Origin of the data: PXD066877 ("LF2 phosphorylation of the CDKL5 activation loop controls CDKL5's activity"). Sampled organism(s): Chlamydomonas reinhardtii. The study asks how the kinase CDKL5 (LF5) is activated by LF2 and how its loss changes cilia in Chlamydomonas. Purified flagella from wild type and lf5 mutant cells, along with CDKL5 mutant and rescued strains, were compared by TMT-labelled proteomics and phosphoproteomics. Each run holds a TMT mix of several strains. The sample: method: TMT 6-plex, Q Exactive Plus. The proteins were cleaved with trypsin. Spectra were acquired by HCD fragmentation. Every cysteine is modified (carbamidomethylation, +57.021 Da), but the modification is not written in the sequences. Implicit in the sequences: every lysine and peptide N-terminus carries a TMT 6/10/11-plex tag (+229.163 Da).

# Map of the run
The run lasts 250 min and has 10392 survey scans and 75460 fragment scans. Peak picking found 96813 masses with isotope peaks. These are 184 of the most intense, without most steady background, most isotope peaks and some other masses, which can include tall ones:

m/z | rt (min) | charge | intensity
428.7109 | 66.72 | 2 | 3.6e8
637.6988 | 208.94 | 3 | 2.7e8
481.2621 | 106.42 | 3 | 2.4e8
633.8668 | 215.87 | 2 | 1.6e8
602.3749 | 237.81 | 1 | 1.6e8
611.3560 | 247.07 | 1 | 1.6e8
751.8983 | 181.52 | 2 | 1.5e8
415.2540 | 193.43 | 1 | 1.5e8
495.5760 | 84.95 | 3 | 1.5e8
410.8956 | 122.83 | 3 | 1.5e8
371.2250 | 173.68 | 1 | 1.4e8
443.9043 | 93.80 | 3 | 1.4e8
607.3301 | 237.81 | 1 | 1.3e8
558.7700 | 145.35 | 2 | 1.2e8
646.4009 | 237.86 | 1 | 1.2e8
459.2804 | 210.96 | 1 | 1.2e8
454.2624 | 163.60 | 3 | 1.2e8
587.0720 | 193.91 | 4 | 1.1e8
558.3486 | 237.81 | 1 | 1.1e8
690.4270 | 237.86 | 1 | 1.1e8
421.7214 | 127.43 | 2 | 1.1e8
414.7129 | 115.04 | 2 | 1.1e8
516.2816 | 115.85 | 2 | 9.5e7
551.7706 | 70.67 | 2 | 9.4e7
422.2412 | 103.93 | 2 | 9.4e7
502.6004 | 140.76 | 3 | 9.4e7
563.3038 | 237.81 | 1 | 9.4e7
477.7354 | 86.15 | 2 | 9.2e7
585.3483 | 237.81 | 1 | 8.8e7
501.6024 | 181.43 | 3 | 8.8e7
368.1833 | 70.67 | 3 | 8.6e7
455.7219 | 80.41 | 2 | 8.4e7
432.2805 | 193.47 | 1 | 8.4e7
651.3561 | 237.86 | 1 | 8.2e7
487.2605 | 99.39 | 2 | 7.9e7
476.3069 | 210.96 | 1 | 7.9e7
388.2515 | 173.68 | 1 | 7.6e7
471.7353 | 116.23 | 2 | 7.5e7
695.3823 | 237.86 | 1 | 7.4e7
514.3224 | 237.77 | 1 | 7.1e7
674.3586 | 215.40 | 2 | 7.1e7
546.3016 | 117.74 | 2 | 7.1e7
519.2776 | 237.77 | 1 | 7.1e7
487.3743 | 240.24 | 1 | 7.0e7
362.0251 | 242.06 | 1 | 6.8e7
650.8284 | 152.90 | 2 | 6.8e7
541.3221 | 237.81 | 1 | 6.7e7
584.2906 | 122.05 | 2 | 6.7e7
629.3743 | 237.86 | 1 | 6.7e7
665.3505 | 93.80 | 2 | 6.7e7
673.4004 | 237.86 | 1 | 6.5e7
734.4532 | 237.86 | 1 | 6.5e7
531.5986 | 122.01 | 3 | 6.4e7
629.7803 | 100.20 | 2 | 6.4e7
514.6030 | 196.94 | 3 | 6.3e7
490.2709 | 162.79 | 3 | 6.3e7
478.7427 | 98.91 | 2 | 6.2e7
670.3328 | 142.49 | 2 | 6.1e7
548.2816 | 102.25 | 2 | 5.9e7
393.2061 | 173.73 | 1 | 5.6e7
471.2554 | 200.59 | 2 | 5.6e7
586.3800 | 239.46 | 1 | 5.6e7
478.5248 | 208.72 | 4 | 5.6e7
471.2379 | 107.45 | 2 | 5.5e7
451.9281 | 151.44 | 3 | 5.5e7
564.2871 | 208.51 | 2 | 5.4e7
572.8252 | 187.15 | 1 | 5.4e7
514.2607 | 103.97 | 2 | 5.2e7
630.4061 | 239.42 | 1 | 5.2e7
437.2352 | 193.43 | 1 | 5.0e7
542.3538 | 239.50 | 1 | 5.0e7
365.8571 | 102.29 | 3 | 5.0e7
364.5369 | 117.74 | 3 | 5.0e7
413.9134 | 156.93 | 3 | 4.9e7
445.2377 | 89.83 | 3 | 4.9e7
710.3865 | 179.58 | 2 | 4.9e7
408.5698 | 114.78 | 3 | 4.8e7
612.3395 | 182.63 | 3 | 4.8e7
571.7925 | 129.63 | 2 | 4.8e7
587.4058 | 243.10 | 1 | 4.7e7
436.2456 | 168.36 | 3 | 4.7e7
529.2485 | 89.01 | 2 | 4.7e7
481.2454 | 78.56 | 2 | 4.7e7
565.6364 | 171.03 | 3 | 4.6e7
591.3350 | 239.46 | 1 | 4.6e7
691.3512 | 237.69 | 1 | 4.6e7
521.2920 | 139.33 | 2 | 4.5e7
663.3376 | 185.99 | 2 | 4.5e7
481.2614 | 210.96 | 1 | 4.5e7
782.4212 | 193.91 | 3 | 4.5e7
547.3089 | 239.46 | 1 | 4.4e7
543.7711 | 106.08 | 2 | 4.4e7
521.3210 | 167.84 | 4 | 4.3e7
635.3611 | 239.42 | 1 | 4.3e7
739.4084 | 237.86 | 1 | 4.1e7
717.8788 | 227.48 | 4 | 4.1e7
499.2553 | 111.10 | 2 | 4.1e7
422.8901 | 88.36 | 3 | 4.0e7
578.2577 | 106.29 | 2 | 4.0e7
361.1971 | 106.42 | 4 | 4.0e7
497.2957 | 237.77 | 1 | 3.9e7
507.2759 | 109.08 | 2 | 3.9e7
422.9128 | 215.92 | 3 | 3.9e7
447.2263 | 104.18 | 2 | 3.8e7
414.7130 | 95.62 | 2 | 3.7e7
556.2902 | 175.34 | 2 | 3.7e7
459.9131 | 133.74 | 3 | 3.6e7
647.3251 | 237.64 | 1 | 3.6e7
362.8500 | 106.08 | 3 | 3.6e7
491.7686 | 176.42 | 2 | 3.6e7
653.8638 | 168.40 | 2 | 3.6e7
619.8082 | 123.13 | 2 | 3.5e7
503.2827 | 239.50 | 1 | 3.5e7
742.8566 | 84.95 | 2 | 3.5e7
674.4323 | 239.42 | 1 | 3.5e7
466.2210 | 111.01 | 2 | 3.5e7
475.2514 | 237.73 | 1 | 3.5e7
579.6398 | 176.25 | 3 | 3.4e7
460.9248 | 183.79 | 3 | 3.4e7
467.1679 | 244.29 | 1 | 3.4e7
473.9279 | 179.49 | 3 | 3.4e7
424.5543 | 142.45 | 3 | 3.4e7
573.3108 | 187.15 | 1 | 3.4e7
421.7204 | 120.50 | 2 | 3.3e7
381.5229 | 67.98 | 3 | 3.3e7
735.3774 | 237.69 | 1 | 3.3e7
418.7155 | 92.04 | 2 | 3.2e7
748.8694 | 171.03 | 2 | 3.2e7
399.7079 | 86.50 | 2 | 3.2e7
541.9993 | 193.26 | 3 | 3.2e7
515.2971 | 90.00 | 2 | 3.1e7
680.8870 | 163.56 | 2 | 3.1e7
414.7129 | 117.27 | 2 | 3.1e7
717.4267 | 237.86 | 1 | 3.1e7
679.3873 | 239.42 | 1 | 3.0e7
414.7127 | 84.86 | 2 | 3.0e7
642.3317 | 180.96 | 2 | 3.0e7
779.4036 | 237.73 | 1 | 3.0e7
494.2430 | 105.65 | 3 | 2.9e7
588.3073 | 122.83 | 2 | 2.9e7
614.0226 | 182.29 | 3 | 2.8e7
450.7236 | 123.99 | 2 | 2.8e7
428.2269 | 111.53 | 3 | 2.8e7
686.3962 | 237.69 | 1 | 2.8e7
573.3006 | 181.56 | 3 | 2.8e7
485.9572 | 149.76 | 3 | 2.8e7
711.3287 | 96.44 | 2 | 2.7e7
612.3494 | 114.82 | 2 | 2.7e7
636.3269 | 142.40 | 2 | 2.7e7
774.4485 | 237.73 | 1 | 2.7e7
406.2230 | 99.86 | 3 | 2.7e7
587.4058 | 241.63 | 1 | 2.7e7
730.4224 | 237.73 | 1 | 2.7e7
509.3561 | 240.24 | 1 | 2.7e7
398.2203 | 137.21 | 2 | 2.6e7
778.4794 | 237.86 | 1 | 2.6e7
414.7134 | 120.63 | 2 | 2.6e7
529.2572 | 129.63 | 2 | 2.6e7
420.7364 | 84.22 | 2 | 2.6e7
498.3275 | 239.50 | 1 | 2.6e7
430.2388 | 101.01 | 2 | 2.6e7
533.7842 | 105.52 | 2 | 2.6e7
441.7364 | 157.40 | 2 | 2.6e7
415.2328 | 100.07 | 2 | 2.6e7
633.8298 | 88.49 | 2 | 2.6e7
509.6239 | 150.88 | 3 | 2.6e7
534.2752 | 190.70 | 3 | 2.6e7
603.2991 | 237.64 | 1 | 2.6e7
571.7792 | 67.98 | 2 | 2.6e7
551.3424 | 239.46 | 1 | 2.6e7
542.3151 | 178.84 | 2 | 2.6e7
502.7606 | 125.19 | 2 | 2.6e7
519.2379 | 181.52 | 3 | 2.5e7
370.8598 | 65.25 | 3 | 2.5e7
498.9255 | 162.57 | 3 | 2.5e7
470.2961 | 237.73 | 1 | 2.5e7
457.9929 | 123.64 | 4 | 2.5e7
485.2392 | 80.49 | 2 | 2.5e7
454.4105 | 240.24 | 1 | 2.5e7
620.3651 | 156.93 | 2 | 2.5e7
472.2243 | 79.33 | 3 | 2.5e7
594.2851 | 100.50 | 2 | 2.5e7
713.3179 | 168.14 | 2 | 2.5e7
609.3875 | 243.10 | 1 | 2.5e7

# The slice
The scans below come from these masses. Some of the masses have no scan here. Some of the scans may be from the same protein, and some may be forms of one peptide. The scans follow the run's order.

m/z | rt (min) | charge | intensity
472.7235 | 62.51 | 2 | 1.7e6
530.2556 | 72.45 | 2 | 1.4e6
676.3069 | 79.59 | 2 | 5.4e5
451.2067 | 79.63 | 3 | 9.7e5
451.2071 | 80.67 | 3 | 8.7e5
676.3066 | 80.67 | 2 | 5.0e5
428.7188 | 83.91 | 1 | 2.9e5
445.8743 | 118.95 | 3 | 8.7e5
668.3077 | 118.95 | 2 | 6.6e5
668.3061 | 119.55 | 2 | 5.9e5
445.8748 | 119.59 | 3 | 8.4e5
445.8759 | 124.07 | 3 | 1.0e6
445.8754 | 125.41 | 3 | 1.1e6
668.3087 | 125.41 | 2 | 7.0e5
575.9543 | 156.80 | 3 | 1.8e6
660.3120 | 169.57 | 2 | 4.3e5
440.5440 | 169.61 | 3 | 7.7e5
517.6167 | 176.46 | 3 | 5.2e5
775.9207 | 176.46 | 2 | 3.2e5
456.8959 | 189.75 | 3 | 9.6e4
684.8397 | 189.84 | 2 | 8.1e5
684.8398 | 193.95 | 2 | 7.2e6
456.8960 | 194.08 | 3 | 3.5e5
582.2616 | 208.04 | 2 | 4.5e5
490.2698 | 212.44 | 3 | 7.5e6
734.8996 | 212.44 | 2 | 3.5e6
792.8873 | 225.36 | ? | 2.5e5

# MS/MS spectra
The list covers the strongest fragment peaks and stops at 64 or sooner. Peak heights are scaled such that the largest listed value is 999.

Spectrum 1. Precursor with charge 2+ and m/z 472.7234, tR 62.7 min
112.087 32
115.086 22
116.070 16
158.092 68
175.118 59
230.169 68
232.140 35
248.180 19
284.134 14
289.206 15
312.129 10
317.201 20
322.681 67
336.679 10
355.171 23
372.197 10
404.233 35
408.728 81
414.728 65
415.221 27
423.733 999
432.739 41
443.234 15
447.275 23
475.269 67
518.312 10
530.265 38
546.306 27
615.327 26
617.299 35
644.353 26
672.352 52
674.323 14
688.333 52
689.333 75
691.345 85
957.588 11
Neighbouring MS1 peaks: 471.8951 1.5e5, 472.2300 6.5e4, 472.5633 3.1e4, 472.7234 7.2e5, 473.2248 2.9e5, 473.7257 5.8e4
Candidates:
1. SSAAS[Phospho]GR (90%)
Ion assignments: 423.73 = parent-H3PO4^2; 230.17 = tag ion; 158.09 = y1-NH3; 475.27 = b3; 175.12 = y1; 672.35 = b6-H3PO4; 530.27 = y6-H3PO4; 404.23 = b2; 232.14 = y2; 112.09 = imm(R-NH3); 546.31 = b4; 615.33 = b5-H3PO4; 447.28 = a3; 317.20 = b1; 443.23 = y5-H3PO4; 289.21 = a1; 372.20 = y4-H3PO4; 518.31 = a4

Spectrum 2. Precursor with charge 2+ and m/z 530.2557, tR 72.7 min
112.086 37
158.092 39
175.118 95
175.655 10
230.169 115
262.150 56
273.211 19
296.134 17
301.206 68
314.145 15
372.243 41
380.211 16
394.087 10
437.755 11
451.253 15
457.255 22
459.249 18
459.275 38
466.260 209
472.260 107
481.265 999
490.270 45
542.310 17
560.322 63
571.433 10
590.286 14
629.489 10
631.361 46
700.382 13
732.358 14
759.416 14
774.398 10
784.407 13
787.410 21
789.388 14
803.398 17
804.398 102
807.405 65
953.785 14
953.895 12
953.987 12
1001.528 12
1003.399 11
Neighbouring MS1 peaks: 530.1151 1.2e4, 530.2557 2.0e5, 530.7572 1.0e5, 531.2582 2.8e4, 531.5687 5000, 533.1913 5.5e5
Candidates:
1. AASTAS[Phospho]SR (95%)
Ion assignments: 481.27 = parent-H3PO4^2; 230.17 = tag ion; 175.12 = y1; 301.21 = b1; 560.32 = b4; 262.15 = y2; 631.36 = b5; 372.24 = b2; 158.09 = y1-NH3; 459.28 = b3; 112.09 = imm(R-NH3); 787.41 = b7-H3PO4; 273.21 = a1; 542.31 = b4-H2O; 590.29 = y6-H3PO4; 700.38 = b6-H3PO4

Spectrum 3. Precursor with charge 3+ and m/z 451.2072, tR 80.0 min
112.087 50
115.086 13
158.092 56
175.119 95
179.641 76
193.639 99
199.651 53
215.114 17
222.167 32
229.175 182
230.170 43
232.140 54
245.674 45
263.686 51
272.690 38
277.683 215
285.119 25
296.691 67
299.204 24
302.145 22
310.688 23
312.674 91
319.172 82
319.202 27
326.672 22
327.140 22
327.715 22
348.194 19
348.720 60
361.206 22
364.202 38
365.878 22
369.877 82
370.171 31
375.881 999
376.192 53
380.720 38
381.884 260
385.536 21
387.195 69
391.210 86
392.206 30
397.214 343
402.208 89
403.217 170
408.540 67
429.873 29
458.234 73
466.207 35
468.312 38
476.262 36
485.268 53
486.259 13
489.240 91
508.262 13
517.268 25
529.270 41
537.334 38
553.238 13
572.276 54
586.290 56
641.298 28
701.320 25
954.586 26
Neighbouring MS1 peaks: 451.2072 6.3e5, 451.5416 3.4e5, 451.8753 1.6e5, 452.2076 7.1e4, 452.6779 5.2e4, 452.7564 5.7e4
Candidates:
1. RVS[Phospho]M[Oxidation]SM[Oxidation]SGR (99%)
Ion assignments: 277.68 = b3-H3PO4^2; 193.64 = b1^2; 175.12 = y1; 489.24 = y5-CH4SO; 402.21 = y4-CH4SO; 319.17 = y3; 158.09 = y1-NH3; 232.14 = y2; 112.09 = imm(R-NH3); 230.17 = tag ion; 468.31 = b2-NH3; 466.21 = y4; 429.87 = parent-CH4SO^3; 326.67 = b3^2; 302.15 = y3-NH3; 215.11 = y2-NH3; 553.24 = y5

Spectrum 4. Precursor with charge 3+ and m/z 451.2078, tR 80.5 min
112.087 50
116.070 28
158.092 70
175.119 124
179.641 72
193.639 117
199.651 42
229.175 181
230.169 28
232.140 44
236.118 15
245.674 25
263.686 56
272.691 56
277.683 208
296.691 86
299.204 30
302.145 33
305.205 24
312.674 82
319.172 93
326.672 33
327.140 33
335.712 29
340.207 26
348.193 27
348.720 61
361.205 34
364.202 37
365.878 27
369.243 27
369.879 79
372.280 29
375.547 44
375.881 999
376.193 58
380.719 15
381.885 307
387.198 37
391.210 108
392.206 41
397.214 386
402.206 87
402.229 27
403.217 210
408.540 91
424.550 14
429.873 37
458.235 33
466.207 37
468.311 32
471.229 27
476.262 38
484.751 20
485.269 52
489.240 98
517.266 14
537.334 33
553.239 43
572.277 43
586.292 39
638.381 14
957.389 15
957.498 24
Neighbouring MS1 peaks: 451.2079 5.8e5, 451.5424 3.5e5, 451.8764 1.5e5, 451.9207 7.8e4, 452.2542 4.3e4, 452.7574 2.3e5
The same precursor as scan 3. Shared peaks include that scan's b1^2, b3^2, y1, y2, y3, y4 and y5.
Candidates:
1. RVS[Phospho]M[Oxidation]SM[Oxidation]SGR (99%)
Ion assignments: 277.68 = b3-H3PO4^2; 175.12 = y1; 193.64 = b1^2; 489.24 = y5-CH4SO; 319.17 = y3; 402.21 = y4-CH4SO; 158.09 = y1-NH3; 112.09 = imm(R-NH3); 232.14 = y2; 553.24 = y5; 429.87 = parent-CH4SO^3; 466.21 = y4; 302.15 = y3-NH3; 326.67 = b3^2; 468.31 = b2-NH3; 230.17 = tag ion

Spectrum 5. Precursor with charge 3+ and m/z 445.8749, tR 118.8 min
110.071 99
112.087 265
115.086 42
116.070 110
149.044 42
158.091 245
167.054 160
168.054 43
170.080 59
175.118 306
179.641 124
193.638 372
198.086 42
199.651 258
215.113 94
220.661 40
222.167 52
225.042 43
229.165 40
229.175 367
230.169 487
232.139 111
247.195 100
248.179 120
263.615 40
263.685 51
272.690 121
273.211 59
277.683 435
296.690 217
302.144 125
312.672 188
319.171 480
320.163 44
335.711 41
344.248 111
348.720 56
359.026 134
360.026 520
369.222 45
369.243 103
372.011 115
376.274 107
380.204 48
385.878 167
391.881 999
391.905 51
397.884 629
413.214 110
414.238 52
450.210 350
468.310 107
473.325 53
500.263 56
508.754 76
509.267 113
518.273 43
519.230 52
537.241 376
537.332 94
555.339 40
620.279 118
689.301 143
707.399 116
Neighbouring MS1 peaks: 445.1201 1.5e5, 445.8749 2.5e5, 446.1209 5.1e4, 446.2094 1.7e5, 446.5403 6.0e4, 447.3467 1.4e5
Relative to scan 3, this peptide measures about 16.00 Da lighter. Shared peaks include scan 3's b1^2, y1, y2 and y3. Shifted by that mass: that scan's y4 to 450.21, y5 to 537.24.
Candidates:
1. RVS[Phospho]M[Oxidation]SMSGR (99%)
Ion assignments: 230.17 = tag ion; 319.17 = y3; 277.68 = b3-H3PO4^2; 537.24 = y5; 193.64 = b1^2; 450.21 = y4; 175.12 = y1; 112.09 = imm(R-NH3); 158.09 = y1-NH3; 302.14 = y3-NH3; 620.28 = y6-CH4SO; 232.14 = y2; 413.21 = parent-H3PO4^3; 468.31 = b2-NH3; 215.11 = y2-NH3; 519.23 = y5-H2O

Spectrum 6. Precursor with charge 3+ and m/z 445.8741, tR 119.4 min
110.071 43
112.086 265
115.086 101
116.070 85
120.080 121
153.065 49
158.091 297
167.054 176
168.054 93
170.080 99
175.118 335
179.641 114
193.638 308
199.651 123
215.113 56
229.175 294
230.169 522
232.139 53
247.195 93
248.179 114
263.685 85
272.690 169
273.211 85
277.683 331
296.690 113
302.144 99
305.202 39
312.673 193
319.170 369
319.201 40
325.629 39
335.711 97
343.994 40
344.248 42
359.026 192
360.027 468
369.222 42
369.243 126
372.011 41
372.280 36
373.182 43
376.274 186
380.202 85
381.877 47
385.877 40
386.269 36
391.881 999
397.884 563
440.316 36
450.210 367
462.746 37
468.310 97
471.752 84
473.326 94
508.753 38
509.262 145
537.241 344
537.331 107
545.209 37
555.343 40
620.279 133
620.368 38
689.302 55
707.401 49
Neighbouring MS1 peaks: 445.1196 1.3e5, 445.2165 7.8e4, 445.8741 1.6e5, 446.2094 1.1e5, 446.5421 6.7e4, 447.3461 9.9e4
The same precursor as scan 5. The peaks in common include scan 5's b1^2, y1, y2, y3, y4 and y5.
Candidates:
1. RVS[Phospho]M[Oxidation]SMSGR (99%)
Ion assignments: 230.17 = tag ion; 319.17 = y3; 450.21 = y4; 537.24 = y5; 175.12 = y1; 277.68 = b3-H3PO4^2; 193.64 = b1^2; 158.09 = y1-NH3; 112.09 = imm(R-NH3); 620.28 = y6-CH4SO; 302.14 = y3-NH3; 468.31 = b2-NH3; 215.11 = y2-NH3; 232.14 = y2; 386.27 = b1

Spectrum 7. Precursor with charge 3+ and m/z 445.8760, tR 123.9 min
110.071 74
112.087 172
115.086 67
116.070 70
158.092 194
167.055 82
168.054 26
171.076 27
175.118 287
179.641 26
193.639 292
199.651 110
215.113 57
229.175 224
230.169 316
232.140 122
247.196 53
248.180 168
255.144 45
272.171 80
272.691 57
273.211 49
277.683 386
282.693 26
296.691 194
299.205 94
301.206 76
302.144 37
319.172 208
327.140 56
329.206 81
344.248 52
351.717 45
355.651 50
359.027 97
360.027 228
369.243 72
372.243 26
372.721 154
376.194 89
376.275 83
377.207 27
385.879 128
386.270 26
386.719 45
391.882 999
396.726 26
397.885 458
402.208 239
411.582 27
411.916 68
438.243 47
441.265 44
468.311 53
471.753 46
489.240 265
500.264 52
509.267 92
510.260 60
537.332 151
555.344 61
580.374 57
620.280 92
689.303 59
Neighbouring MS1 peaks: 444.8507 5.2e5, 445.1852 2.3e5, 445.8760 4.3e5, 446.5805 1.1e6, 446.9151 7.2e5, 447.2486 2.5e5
Same precursor as scan 5, but 5 min later. A modification may sit on another residue here, which would move the fragments between the two sites. Recurring here: scan 5's b1^2, y1, y2 and y3.
Candidates:
1. RVS[Phospho]MSM[Oxidation]SGR (80%)
2. RVS[Phospho]M[Oxidation]SMSGR (10%)
3. RVSMS[Phospho]M[Oxidation]SGR (5%)
Ion assignments, assuming the first: 277.68 = b3-H3PO4^2; 230.17 = tag ion; 193.64 = b1^2; 175.12 = y1; 489.24 = y5-CH4SO; 402.21 = y4-CH4SO; 319.17 = y3; 158.09 = y1-NH3; 112.09 = imm(R-NH3); 232.14 = y2; 620.28 = y6-CH4SO; 215.11 = y2-NH3; 468.31 = b2-NH3; 386.72 = b5-H3PO4^2; 302.14 = y3-NH3; 386.27 = b1

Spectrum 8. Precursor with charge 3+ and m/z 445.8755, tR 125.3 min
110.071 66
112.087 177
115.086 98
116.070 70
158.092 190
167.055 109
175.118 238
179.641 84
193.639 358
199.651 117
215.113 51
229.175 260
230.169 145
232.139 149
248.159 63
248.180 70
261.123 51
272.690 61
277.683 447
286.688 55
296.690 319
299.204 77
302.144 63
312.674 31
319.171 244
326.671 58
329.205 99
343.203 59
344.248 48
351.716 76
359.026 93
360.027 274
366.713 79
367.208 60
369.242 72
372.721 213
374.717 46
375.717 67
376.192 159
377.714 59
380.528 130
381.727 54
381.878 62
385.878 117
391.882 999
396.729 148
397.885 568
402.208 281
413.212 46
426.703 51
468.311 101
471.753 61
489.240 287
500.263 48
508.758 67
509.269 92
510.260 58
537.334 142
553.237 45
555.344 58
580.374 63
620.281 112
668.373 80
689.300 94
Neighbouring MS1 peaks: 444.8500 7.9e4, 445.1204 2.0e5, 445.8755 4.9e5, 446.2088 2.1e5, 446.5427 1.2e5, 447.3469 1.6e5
The same precursor as scan 5, but 7 min later. A modification may sit on another residue here, which would move the fragments between the two sites. Shared peaks include that scan's b1^2, y1, y2 and y3.
Candidates:
1. RVS[Phospho]MSM[Oxidation]SGR (98%)
Ion assignments: 277.68 = b3-H3PO4^2; 193.64 = b1^2; 489.24 = y5-CH4SO; 402.21 = y4-CH4SO; 319.17 = y3; 175.12 = y1; 158.09 = y1-NH3; 112.09 = imm(R-NH3); 232.14 = y2; 230.17 = tag ion; 620.28 = y6-CH4SO; 468.31 = b2-NH3; 302.14 = y3-NH3; 343.20 = b4-H3PO4^2; 326.67 = b3^2; 426.70 = b5-H2O^2; 215.11 = y2-NH3; 413.21 = parent-H3PO4^3; 553.24 = y5

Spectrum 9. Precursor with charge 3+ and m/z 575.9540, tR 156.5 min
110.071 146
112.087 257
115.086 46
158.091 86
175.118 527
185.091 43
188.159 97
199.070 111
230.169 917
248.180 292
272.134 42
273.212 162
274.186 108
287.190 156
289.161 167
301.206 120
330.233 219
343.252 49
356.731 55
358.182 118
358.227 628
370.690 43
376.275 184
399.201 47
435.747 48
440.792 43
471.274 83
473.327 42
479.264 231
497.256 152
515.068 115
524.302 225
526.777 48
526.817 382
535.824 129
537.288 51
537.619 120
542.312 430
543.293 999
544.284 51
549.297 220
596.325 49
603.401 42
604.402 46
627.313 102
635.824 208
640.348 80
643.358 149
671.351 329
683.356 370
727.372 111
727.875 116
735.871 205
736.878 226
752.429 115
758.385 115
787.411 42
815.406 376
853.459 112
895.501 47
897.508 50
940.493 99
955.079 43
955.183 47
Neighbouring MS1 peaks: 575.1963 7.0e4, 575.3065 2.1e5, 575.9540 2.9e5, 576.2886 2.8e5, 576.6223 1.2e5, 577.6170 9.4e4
Candidates:
1. GAPSESGLSVRS[Phospho]NR (85%)
2. GAPSESGLS[Phospho]VRSNR (15%)
Ion assignments, assuming the first: 543.29 = parent-H3PO4^3; 230.17 = tag ion; 358.23 = b2; 175.12 = y1; 542.31 = b4; 815.41 = b7; 671.35 = b5; 112.09 = imm(R-NH3); 479.26 = y9-H3PO4^2; 524.30 = b4-H2O; 330.23 = a2; 635.82 = y12-H3PO4^2; 289.16 = y2; 287.19 = b1; 643.36 = a5; 358.18 = y3-H3PO4; 758.39 = b6; 158.09 = y1-NH3; 435.75 = y8-H3PO4^2; 185.09 = internal PS; 787.41 = a7; 272.13 = y2-NH3

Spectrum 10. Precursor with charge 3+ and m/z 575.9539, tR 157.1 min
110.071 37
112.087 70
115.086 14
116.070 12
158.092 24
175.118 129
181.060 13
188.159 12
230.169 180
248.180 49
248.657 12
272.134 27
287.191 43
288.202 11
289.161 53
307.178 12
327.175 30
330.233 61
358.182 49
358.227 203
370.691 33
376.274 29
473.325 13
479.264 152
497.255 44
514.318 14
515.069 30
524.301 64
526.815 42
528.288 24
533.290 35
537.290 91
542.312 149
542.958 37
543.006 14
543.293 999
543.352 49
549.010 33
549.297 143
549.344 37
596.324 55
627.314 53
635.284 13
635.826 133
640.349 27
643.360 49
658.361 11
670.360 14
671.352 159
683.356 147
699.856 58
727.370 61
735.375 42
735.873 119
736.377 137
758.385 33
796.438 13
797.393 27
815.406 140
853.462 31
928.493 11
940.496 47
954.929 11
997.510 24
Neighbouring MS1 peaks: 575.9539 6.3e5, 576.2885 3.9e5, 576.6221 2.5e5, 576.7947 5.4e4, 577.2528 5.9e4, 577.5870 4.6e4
Same precursor as scan 9. Recurring here: that scan's b1, b2, b4, b5, b6, b7, y1 and y2.
Candidates:
1. GAPSESGLSVRS[Phospho]NR (90%)
2. GAPSESGLS[Phospho]VRSNR (5%)
Ion assignments, assuming the first: 543.29 = parent-H3PO4^3; 358.23 = b2; 230.17 = tag ion; 671.35 = b5; 479.26 = y9-H3PO4^2; 542.31 = b4; 815.41 = b7; 635.83 = y12-H3PO4^2; 175.12 = y1; 112.09 = imm(R-NH3); 524.30 = b4-H2O; 330.23 = a2; 289.16 = y2; 358.18 = y3-H3PO4; 643.36 = a5; 287.19 = b1; 758.39 = b6; 797.39 = b7-H2O; 272.13 = y2-NH3; 997.51 = b9-H2O; 158.09 = y1-NH3; 670.36 = b12-H3PO4^2; 514.32 = a4; 307.18 = y5-H3PO4^2; 928.49 = b8

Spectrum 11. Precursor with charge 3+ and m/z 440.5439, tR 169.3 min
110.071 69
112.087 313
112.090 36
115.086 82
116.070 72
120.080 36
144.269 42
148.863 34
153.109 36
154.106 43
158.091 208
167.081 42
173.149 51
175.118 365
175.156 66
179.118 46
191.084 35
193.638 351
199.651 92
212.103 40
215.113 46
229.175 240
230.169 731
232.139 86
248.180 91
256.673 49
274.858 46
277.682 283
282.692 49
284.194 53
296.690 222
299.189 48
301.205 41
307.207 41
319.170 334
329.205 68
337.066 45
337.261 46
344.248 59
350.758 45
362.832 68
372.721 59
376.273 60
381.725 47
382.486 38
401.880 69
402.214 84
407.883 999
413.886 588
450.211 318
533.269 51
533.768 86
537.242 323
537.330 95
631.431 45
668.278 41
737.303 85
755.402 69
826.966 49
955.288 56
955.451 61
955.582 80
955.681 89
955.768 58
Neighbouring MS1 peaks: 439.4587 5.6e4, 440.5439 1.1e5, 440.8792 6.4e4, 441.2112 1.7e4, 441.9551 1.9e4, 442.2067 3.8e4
Compared with scan 6, the neutral mass is about 15.99 Da lighter. Shared peaks include scan 6's b1^2, y1, y2, y3, y4 and y5.
Candidates:
1. RVS[Phospho]MSMSGR (99%)
Ion assignments: 407.88 = parent-H3PO4^3; 230.17 = tag ion; 175.12 = y1; 193.64 = b1^2; 319.17 = y3; 537.24 = y5; 450.21 = y4; 112.09 = imm(R-NH3); 277.68 = b3-H3PO4^2; 158.09 = y1-NH3; 232.14 = y2; 737.30 = y7-H3PO4; 215.11 = y2-NH3; 668.28 = y6

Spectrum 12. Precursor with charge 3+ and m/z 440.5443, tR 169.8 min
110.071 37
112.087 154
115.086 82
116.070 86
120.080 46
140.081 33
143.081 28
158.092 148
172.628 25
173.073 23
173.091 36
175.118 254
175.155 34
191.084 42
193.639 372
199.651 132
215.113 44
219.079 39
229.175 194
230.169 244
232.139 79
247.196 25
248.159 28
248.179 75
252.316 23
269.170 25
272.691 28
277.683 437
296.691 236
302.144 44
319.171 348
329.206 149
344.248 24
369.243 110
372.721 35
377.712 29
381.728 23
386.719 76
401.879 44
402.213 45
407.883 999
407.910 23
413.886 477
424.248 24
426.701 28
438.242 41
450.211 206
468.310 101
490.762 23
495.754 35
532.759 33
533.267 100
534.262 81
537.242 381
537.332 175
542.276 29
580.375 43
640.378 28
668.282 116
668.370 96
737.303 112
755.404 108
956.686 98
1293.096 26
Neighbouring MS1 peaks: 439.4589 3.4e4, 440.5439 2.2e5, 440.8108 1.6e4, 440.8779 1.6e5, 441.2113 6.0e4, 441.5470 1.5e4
The same precursor as scan 11. Shared peaks include scan 11's b1^2, y1, y2, y3, y4, y5 and y6.
Candidates:
1. RVS[Phospho]MSMSGR (99%)
Ion assignments: 407.88 = parent-H3PO4^3; 277.68 = b3-H3PO4^2; 537.24 = y5; 193.64 = b1^2; 319.17 = y3; 175.12 = y1; 230.17 = tag ion; 450.21 = y4; 112.09 = imm(R-NH3); 158.09 = y1-NH3; 668.28 = y6; 737.30 = y7-H3PO4; 468.31 = b2-NH3; 232.14 = y2; 386.72 = b5-H3PO4^2; 215.11 = y2-NH3; 302.14 = y3-NH3; 191.08 = internal MS-CO; 219.08 = internal MS; 495.75 = b7-H3PO4^2; 426.70 = b5-H2O^2

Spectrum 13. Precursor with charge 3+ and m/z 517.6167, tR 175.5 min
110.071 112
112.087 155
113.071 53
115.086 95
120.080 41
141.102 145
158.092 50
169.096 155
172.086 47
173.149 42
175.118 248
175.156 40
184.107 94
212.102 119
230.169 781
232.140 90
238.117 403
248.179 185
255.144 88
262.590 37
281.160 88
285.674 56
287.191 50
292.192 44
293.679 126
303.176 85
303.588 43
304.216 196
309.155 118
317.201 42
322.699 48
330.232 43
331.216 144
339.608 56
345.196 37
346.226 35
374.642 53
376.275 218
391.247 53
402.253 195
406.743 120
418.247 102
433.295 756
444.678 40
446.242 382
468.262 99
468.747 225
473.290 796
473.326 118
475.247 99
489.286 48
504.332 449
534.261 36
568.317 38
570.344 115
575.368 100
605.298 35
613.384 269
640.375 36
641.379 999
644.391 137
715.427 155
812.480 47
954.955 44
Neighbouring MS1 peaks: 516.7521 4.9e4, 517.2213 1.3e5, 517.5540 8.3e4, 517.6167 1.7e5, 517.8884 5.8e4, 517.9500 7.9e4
Candidates:
1. TAAPAPAS[Phospho]AAGK (99%)
Ion assignments: 641.38 = b5; 473.29 = b3; 230.17 = tag ion; 433.30 = y2; 504.33 = y3; 613.38 = a5; 376.28 = y1; 402.25 = b2; 169.10 = internal AP; 715.43 = y6-H3PO4; 141.10 = internal AP-CO; 331.22 = b1; 644.39 = y5-H3PO4; 406.74 = y7-H3PO4^2; 570.34 = b4; 575.37 = y4; 322.70 = y5-H3PO4^2; 812.48 = y7-H3PO4

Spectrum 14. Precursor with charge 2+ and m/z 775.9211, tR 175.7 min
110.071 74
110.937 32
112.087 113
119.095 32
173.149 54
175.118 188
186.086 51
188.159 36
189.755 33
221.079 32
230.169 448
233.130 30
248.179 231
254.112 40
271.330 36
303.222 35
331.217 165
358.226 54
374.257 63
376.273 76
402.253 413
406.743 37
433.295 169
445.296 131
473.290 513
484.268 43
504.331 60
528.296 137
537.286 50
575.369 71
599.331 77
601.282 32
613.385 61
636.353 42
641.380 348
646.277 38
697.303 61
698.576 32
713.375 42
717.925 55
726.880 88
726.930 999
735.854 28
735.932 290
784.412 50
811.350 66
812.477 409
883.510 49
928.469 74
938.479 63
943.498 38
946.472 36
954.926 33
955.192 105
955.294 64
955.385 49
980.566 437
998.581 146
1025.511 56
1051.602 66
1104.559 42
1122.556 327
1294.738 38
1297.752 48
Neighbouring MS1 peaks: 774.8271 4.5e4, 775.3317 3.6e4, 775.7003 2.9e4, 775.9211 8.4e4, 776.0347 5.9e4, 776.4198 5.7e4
The same neutral mass as scan 13, at another charge and at about the same time. The peaks in common include scan 13's b1, b2, b3, b5, y1, y2, y3 and y4.
Candidates:
1. TAAPAPAS[Phospho]AAGK (99%)
Ion assignments: 726.93 = parent-H3PO4^2; 473.29 = b3; 230.17 = tag ion; 980.57 = y9-H3PO4; 402.25 = b2; 812.48 = y7-H3PO4; 641.38 = b5; 433.30 = y2; 331.22 = b1; 445.30 = a3; 376.27 = y1; 575.37 = y4; 1051.60 = y10-H3PO4; 374.26 = a2; 613.39 = a5; 504.33 = y3; 883.51 = y8-H3PO4; 406.74 = y7-H3PO4^2; 303.22 = a1

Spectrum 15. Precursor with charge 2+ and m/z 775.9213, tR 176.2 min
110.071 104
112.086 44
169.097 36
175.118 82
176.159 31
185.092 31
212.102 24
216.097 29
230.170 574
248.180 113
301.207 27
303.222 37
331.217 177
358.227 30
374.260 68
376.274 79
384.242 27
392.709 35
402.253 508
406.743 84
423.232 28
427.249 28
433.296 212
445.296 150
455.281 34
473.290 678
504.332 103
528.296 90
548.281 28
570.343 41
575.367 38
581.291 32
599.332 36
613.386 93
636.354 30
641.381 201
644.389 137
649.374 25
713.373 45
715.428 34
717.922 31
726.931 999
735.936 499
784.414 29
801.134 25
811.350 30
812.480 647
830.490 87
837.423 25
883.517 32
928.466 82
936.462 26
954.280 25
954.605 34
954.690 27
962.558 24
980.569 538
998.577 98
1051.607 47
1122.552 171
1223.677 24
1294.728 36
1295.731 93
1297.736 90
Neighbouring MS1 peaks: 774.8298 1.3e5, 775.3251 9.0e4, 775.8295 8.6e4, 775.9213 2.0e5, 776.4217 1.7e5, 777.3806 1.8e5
Same neutral mass as scan 13, at another charge. Shared peaks include that scan's b2, b3, b4, b5, y1, y2, y3 and y4.
Candidates:
1. TAAPAPAS[Phospho]AAGK (99%)
Ion assignments: 726.93 = parent-H3PO4^2; 473.29 = b3; 812.48 = y7-H3PO4; 230.17 = tag ion; 980.57 = y9-H3PO4; 402.25 = b2; 433.30 = y2; 641.38 = b5; 331.22 = b1; 445.30 = a3; 644.39 = y5-H3PO4; 504.33 = y3; 613.39 = a5; 406.74 = y7-H3PO4^2; 376.27 = y1; 374.26 = a2; 1051.61 = y10-H3PO4; 570.34 = b4; 575.37 = y4; 303.22 = a1; 169.10 = internal AP; 715.43 = y6-H3PO4; 455.28 = b3-H2O; 883.52 = y8-H3PO4; 384.24 = b2-H2O

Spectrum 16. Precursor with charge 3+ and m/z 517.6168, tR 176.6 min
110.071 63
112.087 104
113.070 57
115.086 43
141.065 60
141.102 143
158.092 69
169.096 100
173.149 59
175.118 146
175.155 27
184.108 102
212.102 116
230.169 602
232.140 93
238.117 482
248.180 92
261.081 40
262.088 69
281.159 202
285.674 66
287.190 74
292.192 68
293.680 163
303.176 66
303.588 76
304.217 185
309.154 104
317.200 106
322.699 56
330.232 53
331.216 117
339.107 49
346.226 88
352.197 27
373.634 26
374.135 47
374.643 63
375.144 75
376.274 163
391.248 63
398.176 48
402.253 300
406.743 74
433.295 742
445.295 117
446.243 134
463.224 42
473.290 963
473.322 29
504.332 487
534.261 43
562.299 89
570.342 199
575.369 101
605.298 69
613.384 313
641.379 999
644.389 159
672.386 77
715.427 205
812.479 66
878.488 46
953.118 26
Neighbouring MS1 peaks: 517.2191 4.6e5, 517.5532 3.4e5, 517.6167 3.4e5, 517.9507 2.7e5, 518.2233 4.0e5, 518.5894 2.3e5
Same precursor as scan 13. Shared peaks include scan 13's b2, b3, b4, b5, y1, y2, y3 and y4.
Candidates:
1. TAAPAPAS[Phospho]AAGK (99%)
Ion assignments: 641.38 = b5; 473.29 = b3; 433.30 = y2; 230.17 = tag ion; 504.33 = y3; 613.38 = a5; 402.25 = b2; 715.43 = y6-H3PO4; 570.34 = b4; 376.27 = y1; 644.39 = y5-H3PO4; 141.10 = internal AP-CO; 445.30 = a3; 331.22 = b1; 575.37 = y4; 169.10 = internal AP; 406.74 = y7-H3PO4^2; 812.48 = y7-H3PO4; 322.70 = y5-H3PO4^2; 878.49 = b8-H3PO4

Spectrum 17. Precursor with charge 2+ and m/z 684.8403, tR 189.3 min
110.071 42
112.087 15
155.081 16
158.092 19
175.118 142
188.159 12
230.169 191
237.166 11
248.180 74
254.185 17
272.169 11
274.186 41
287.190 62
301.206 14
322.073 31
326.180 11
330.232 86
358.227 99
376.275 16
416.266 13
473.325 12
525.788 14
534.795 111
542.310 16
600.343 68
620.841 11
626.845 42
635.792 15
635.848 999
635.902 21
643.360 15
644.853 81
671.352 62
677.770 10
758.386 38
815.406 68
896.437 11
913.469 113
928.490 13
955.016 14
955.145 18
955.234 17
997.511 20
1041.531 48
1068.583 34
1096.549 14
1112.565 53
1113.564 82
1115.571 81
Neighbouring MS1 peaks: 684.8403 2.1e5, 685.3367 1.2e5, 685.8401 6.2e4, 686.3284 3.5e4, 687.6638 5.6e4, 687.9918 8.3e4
Against scan 10, the neutral mass is about 357.17 Da lighter. Shared peaks include that scan's b1, b2, b4, b5, b6, b7, b8 and y1.
Candidates:
1. GAPSESGLS[Phospho]VR (99%)
Ion assignments: 635.85 = parent-H3PO4^2; 230.17 = tag ion; 175.12 = y1; 913.47 = y9-H3PO4; 358.23 = b2; 330.23 = a2; 815.41 = b7; 600.34 = y6-H3PO4; 287.19 = b1; 671.35 = b5; 274.19 = y2; 758.39 = b6; 997.51 = b9-H3PO4; 158.09 = y1-NH3; 542.31 = b4; 112.09 = imm(R-NH3); 643.36 = a5; 928.49 = b8

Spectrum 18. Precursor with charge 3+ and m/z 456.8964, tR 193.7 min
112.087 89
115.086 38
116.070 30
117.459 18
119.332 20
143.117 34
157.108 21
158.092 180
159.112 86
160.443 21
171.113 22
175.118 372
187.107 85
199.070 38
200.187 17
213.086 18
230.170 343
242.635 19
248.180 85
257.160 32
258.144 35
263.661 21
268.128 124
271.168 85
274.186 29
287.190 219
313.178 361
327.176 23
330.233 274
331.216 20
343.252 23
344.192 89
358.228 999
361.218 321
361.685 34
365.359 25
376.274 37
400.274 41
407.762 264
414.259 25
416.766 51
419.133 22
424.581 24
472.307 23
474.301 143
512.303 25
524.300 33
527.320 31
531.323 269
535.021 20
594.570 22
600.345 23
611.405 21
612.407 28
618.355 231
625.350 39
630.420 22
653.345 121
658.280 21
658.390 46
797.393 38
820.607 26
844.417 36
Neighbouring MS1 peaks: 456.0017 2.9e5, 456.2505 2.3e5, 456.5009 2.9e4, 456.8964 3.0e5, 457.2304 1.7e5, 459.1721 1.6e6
The same neutral mass as scan 17, in a different charge state, but 4 min later. A modification may sit on another residue here, which would move the fragments between the two sites. Shared peaks include that scan's b1, b2, y1 and y2.
Candidates:
1. GAPS[Phospho]ESGLSVR (99%)
Ion assignments: 358.23 = b2; 175.12 = y1; 230.17 = tag ion; 361.22 = y3; 330.23 = a2; 531.32 = y5; 618.36 = y6; 287.19 = b1; 158.09 = y1-NH3; 474.30 = y4; 653.35 = b5-H3PO4; 112.09 = imm(R-NH3); 344.19 = y3-NH3; 159.11 = internal SV-CO; 187.11 = internal SV; 797.39 = b7-H3PO4; 258.14 = internal SGL; 143.12 = internal GL-CO; 524.30 = b4-H3PO4; 257.16 = y2-NH3; 274.19 = y2; 600.35 = y6-H2O; 171.11 = internal GL; 157.11 = y1-H2O

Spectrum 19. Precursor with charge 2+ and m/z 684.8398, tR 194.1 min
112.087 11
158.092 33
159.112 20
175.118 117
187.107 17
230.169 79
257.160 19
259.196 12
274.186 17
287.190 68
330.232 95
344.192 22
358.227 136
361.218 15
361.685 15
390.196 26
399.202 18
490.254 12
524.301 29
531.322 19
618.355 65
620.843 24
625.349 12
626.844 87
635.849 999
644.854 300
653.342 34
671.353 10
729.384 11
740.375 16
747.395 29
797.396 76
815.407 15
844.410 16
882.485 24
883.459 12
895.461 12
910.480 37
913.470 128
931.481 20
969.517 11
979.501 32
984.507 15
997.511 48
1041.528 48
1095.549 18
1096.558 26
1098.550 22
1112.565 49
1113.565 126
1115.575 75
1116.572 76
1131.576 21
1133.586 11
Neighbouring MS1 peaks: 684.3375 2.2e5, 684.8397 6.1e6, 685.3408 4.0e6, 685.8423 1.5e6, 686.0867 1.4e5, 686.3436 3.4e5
The same precursor as scan 17, but 5 min later. A modification may sit on another residue here, which would move the fragments between the two sites. The peaks in common include that scan's b1, b2, y1 and y2.
Candidates:
1. GAPS[Phospho]ESGLSVR (98%)
Ion assignments: 635.85 = parent-H3PO4^2; 358.23 = b2; 913.47 = y9-H3PO4; 175.12 = y1; 330.23 = a2; 230.17 = tag ion; 797.40 = b7-H3PO4; 287.19 = b1; 618.36 = y6; 997.51 = b9-H3PO4; 910.48 = b8-H3PO4; 653.34 = b5-H3PO4; 158.09 = y1-NH3; 524.30 = b4-H3PO4; 747.40 = y7; 344.19 = y3-NH3; 159.11 = internal SV-CO; 257.16 = y2-NH3; 531.32 = y5; 187.11 = internal SV; 274.19 = y2; 740.38 = b6-H3PO4; 984.51 = y10-H3PO4; 361.22 = y3; 259.20 = a1; 112.09 = imm(R-NH3); 729.38 = y7-H2O

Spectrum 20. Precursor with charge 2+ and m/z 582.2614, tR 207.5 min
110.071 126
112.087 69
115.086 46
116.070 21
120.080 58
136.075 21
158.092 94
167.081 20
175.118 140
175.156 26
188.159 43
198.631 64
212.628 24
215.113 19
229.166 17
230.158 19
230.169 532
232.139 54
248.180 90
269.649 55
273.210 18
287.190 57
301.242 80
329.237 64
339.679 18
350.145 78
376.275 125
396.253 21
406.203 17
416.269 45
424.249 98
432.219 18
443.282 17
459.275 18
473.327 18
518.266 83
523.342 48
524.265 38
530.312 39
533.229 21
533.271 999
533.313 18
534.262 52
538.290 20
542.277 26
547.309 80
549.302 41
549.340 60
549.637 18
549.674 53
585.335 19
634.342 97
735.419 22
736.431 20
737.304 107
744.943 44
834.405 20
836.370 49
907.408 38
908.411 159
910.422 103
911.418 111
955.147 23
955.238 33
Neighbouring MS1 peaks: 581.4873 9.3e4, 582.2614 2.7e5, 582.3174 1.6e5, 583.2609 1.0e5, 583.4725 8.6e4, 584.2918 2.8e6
Candidates:
1. VSMSMS[Phospho]GR (95%)
Ion assignments: 533.27 = parent-H3PO4^2; 230.17 = tag ion; 175.12 = y1; 737.30 = y7-H3PO4; 634.34 = b4; 158.09 = y1-NH3; 547.31 = b3; 301.24 = a1; 112.09 = imm(R-NH3); 329.24 = b1; 232.14 = y2; 416.27 = b2; 834.41 = b6-H3PO4; 215.11 = y2-NH3

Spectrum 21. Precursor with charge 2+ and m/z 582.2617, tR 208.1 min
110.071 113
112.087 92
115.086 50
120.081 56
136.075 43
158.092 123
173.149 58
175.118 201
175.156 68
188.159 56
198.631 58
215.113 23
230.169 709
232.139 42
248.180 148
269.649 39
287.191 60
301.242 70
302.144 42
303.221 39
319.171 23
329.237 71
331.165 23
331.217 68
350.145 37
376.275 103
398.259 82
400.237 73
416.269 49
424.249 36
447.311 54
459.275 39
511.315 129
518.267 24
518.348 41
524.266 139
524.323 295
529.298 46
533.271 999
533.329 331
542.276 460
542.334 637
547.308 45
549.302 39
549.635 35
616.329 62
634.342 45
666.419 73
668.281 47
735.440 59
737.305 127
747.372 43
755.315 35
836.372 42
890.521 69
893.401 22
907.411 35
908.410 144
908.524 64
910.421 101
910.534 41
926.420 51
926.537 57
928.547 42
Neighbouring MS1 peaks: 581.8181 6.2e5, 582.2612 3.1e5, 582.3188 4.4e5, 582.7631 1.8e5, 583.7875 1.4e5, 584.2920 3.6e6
Candidates:
1. VS[Phospho]MSMSGR (50%)
2. VSMS[Phospho]MSGR (45%)
Ion assignments, assuming the first: 533.27 = parent-H3PO4^2; 230.17 = tag ion; 175.12 = y1; 737.31 = y7-H3PO4; 158.09 = y1-NH3; 112.09 = imm(R-NH3); 398.26 = b2-H3PO4; 329.24 = b1; 301.24 = a1; 616.33 = b4-H3PO4; 668.28 = y6; 529.30 = b3-H3PO4; 747.37 = b5-H3PO4; 232.14 = y2; 302.14 = y3-NH3; 215.11 = y2-NH3; 319.17 = y3

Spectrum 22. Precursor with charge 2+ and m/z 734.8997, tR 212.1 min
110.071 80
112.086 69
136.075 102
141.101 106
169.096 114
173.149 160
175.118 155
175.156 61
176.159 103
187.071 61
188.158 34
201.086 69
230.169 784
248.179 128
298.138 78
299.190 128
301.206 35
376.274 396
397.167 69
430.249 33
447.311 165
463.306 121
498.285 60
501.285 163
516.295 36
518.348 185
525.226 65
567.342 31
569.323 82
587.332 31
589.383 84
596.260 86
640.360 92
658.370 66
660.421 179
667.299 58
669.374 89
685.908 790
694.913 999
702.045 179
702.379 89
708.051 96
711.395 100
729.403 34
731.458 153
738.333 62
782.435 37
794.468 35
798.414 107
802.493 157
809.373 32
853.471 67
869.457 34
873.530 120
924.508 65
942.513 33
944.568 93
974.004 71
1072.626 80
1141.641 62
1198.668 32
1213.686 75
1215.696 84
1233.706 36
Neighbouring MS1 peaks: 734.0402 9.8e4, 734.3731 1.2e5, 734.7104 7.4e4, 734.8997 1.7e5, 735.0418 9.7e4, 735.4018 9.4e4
Candidates:
1. S[Phospho]GAAAAAAAAAK (99%)
Ion assignments: 685.91 = parent-H3PO4^2; 230.17 = tag ion; 376.27 = y1; 518.35 = y3; 660.42 = y5; 447.31 = y2; 802.49 = y7; 731.46 = y6; 873.53 = y8; 711.40 = b7-H3PO4; 944.57 = y9; 640.36 = b6-H3PO4; 596.26 = b4; 589.38 = y4; 569.32 = b5-H3PO4; 1072.63 = y11; 397.17 = b1; 853.47 = b9-H3PO4; 525.23 = b3; 924.51 = b10-H3PO4; 738.33 = b6; 498.29 = b4-H3PO4; 667.30 = b5; 782.44 = b8-H3PO4; 809.37 = b7

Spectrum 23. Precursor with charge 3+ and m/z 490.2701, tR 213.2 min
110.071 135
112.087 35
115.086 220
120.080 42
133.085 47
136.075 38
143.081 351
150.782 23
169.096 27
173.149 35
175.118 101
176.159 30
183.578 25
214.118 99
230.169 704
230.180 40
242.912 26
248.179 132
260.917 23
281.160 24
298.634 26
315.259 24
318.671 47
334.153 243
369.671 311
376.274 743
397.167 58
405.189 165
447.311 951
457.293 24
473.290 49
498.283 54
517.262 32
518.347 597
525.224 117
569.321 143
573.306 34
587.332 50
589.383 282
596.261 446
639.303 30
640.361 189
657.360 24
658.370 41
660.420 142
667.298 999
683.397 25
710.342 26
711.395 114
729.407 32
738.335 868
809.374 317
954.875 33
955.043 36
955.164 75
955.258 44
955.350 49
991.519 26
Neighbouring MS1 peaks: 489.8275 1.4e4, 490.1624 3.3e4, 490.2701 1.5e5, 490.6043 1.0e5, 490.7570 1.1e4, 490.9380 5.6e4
The same neutral mass as scan 22, in a different charge state. Shared peaks include scan 22's b5, b6, b7, y1, y2, y3, y4 and y5.
Candidates:
1. S[Phospho]GAAAAAAAAAK (99%)
Ion assignments: 667.30 = b5; 447.31 = y2; 738.34 = b6; 376.27 = y1; 230.17 = tag ion; 518.35 = y3; 596.26 = b4; 143.08 = internal AA; 809.37 = b7; 589.38 = y4; 115.09 = internal AA-CO; 640.36 = b6-H3PO4; 569.32 = b5-H3PO4; 660.42 = y5; 525.22 = b3; 711.40 = b7-H3PO4; 214.12 = internal AAA; 397.17 = b1; 498.28 = b4-H3PO4; 639.30 = a5; 710.34 = a6

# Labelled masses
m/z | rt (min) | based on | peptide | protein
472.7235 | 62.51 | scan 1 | SSAAS[Phospho]GR | SAM domain-containing protein (A0A2K3E531)
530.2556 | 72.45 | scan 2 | AASTAS[Phospho]SR | SAM domain-containing protein (A0A2K3E531)
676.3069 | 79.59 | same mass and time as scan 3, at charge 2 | RVS[Phospho]M[Oxidation]SM[Oxidation]SGR | SAM domain-containing protein (A0A2K3E531)
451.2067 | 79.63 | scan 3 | RVS[Phospho]M[Oxidation]SM[Oxidation]SGR | SAM domain-containing protein (A0A2K3E531)
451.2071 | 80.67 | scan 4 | RVS[Phospho]M[Oxidation]SM[Oxidation]SGR | SAM domain-containing protein (A0A2K3E531)
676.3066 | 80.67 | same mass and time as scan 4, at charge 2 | RVS[Phospho]M[Oxidation]SM[Oxidation]SGR | SAM domain-containing protein (A0A2K3E531)
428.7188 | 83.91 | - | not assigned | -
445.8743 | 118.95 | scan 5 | RVS[Phospho]M[Oxidation]SMSGR | SAM domain-containing protein (A0A2K3E531)
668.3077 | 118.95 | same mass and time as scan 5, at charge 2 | RVS[Phospho]M[Oxidation]SMSGR | SAM domain-containing protein (A0A2K3E531)
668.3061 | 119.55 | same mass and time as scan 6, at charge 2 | RVS[Phospho]M[Oxidation]SMSGR | SAM domain-containing protein (A0A2K3E531)
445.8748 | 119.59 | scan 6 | RVS[Phospho]M[Oxidation]SMSGR | SAM domain-containing protein (A0A2K3E531)
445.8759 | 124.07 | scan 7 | RVS[Phospho]MSM[Oxidation]SGR (site uncertain) | SAM domain-containing protein (A0A2K3E531)
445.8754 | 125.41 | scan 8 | RVS[Phospho]MSM[Oxidation]SGR | SAM domain-containing protein (A0A2K3E531)
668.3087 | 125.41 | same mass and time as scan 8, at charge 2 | RVS[Phospho]MSM[Oxidation]SGR | SAM domain-containing protein (A0A2K3E531)
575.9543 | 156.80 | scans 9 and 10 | GAPSESGLSVRS[Phospho]NR (site uncertain) | SAM domain-containing protein (A0A2K3E531)
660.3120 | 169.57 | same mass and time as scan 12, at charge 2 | RVS[Phospho]MSMSGR | SAM domain-containing protein (A0A2K3E531)
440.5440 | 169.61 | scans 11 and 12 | RVS[Phospho]MSMSGR | SAM domain-containing protein (A0A2K3E531)
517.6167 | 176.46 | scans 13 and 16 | TAAPAPAS[Phospho]AAGK | SAM domain-containing protein (A0A2K3E531)
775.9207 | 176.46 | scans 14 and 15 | TAAPAPAS[Phospho]AAGK | SAM domain-containing protein (A0A2K3E531)
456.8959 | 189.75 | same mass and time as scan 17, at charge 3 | GAPSESGLS[Phospho]VR | SAM domain-containing protein (A0A2K3E531)
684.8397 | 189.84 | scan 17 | GAPSESGLS[Phospho]VR | SAM domain-containing protein (A0A2K3E531)
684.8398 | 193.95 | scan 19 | GAPS[Phospho]ESGLSVR | SAM domain-containing protein (A0A2K3E531)
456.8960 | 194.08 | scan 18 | GAPS[Phospho]ESGLSVR | SAM domain-containing protein (A0A2K3E531)
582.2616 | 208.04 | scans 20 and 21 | VSMSMS[Phospho]GR | SAM domain-containing protein (A0A2K3E531)
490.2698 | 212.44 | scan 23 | S[Phospho]GAAAAAAAAAK | SAM domain-containing protein (A0A2K3E531)
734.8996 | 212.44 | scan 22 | S[Phospho]GAAAAAAAAAK | SAM domain-containing protein (A0A2K3E531)
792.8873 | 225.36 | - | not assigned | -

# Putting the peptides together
- Scans 1, 2, 3, 4, 5, 6, 7, 8, 9, 10, 11, 12, 13, 14, 15, 16, 17, 18, 19, 20, 21, 22 and 23: 8 peptides of SAM domain-containing protein (CHLRE_01g004550v5, A0A2K3E531). These scans cover residues 174-181, 299-310, 313-345 and 407-415 of its 1306 residues.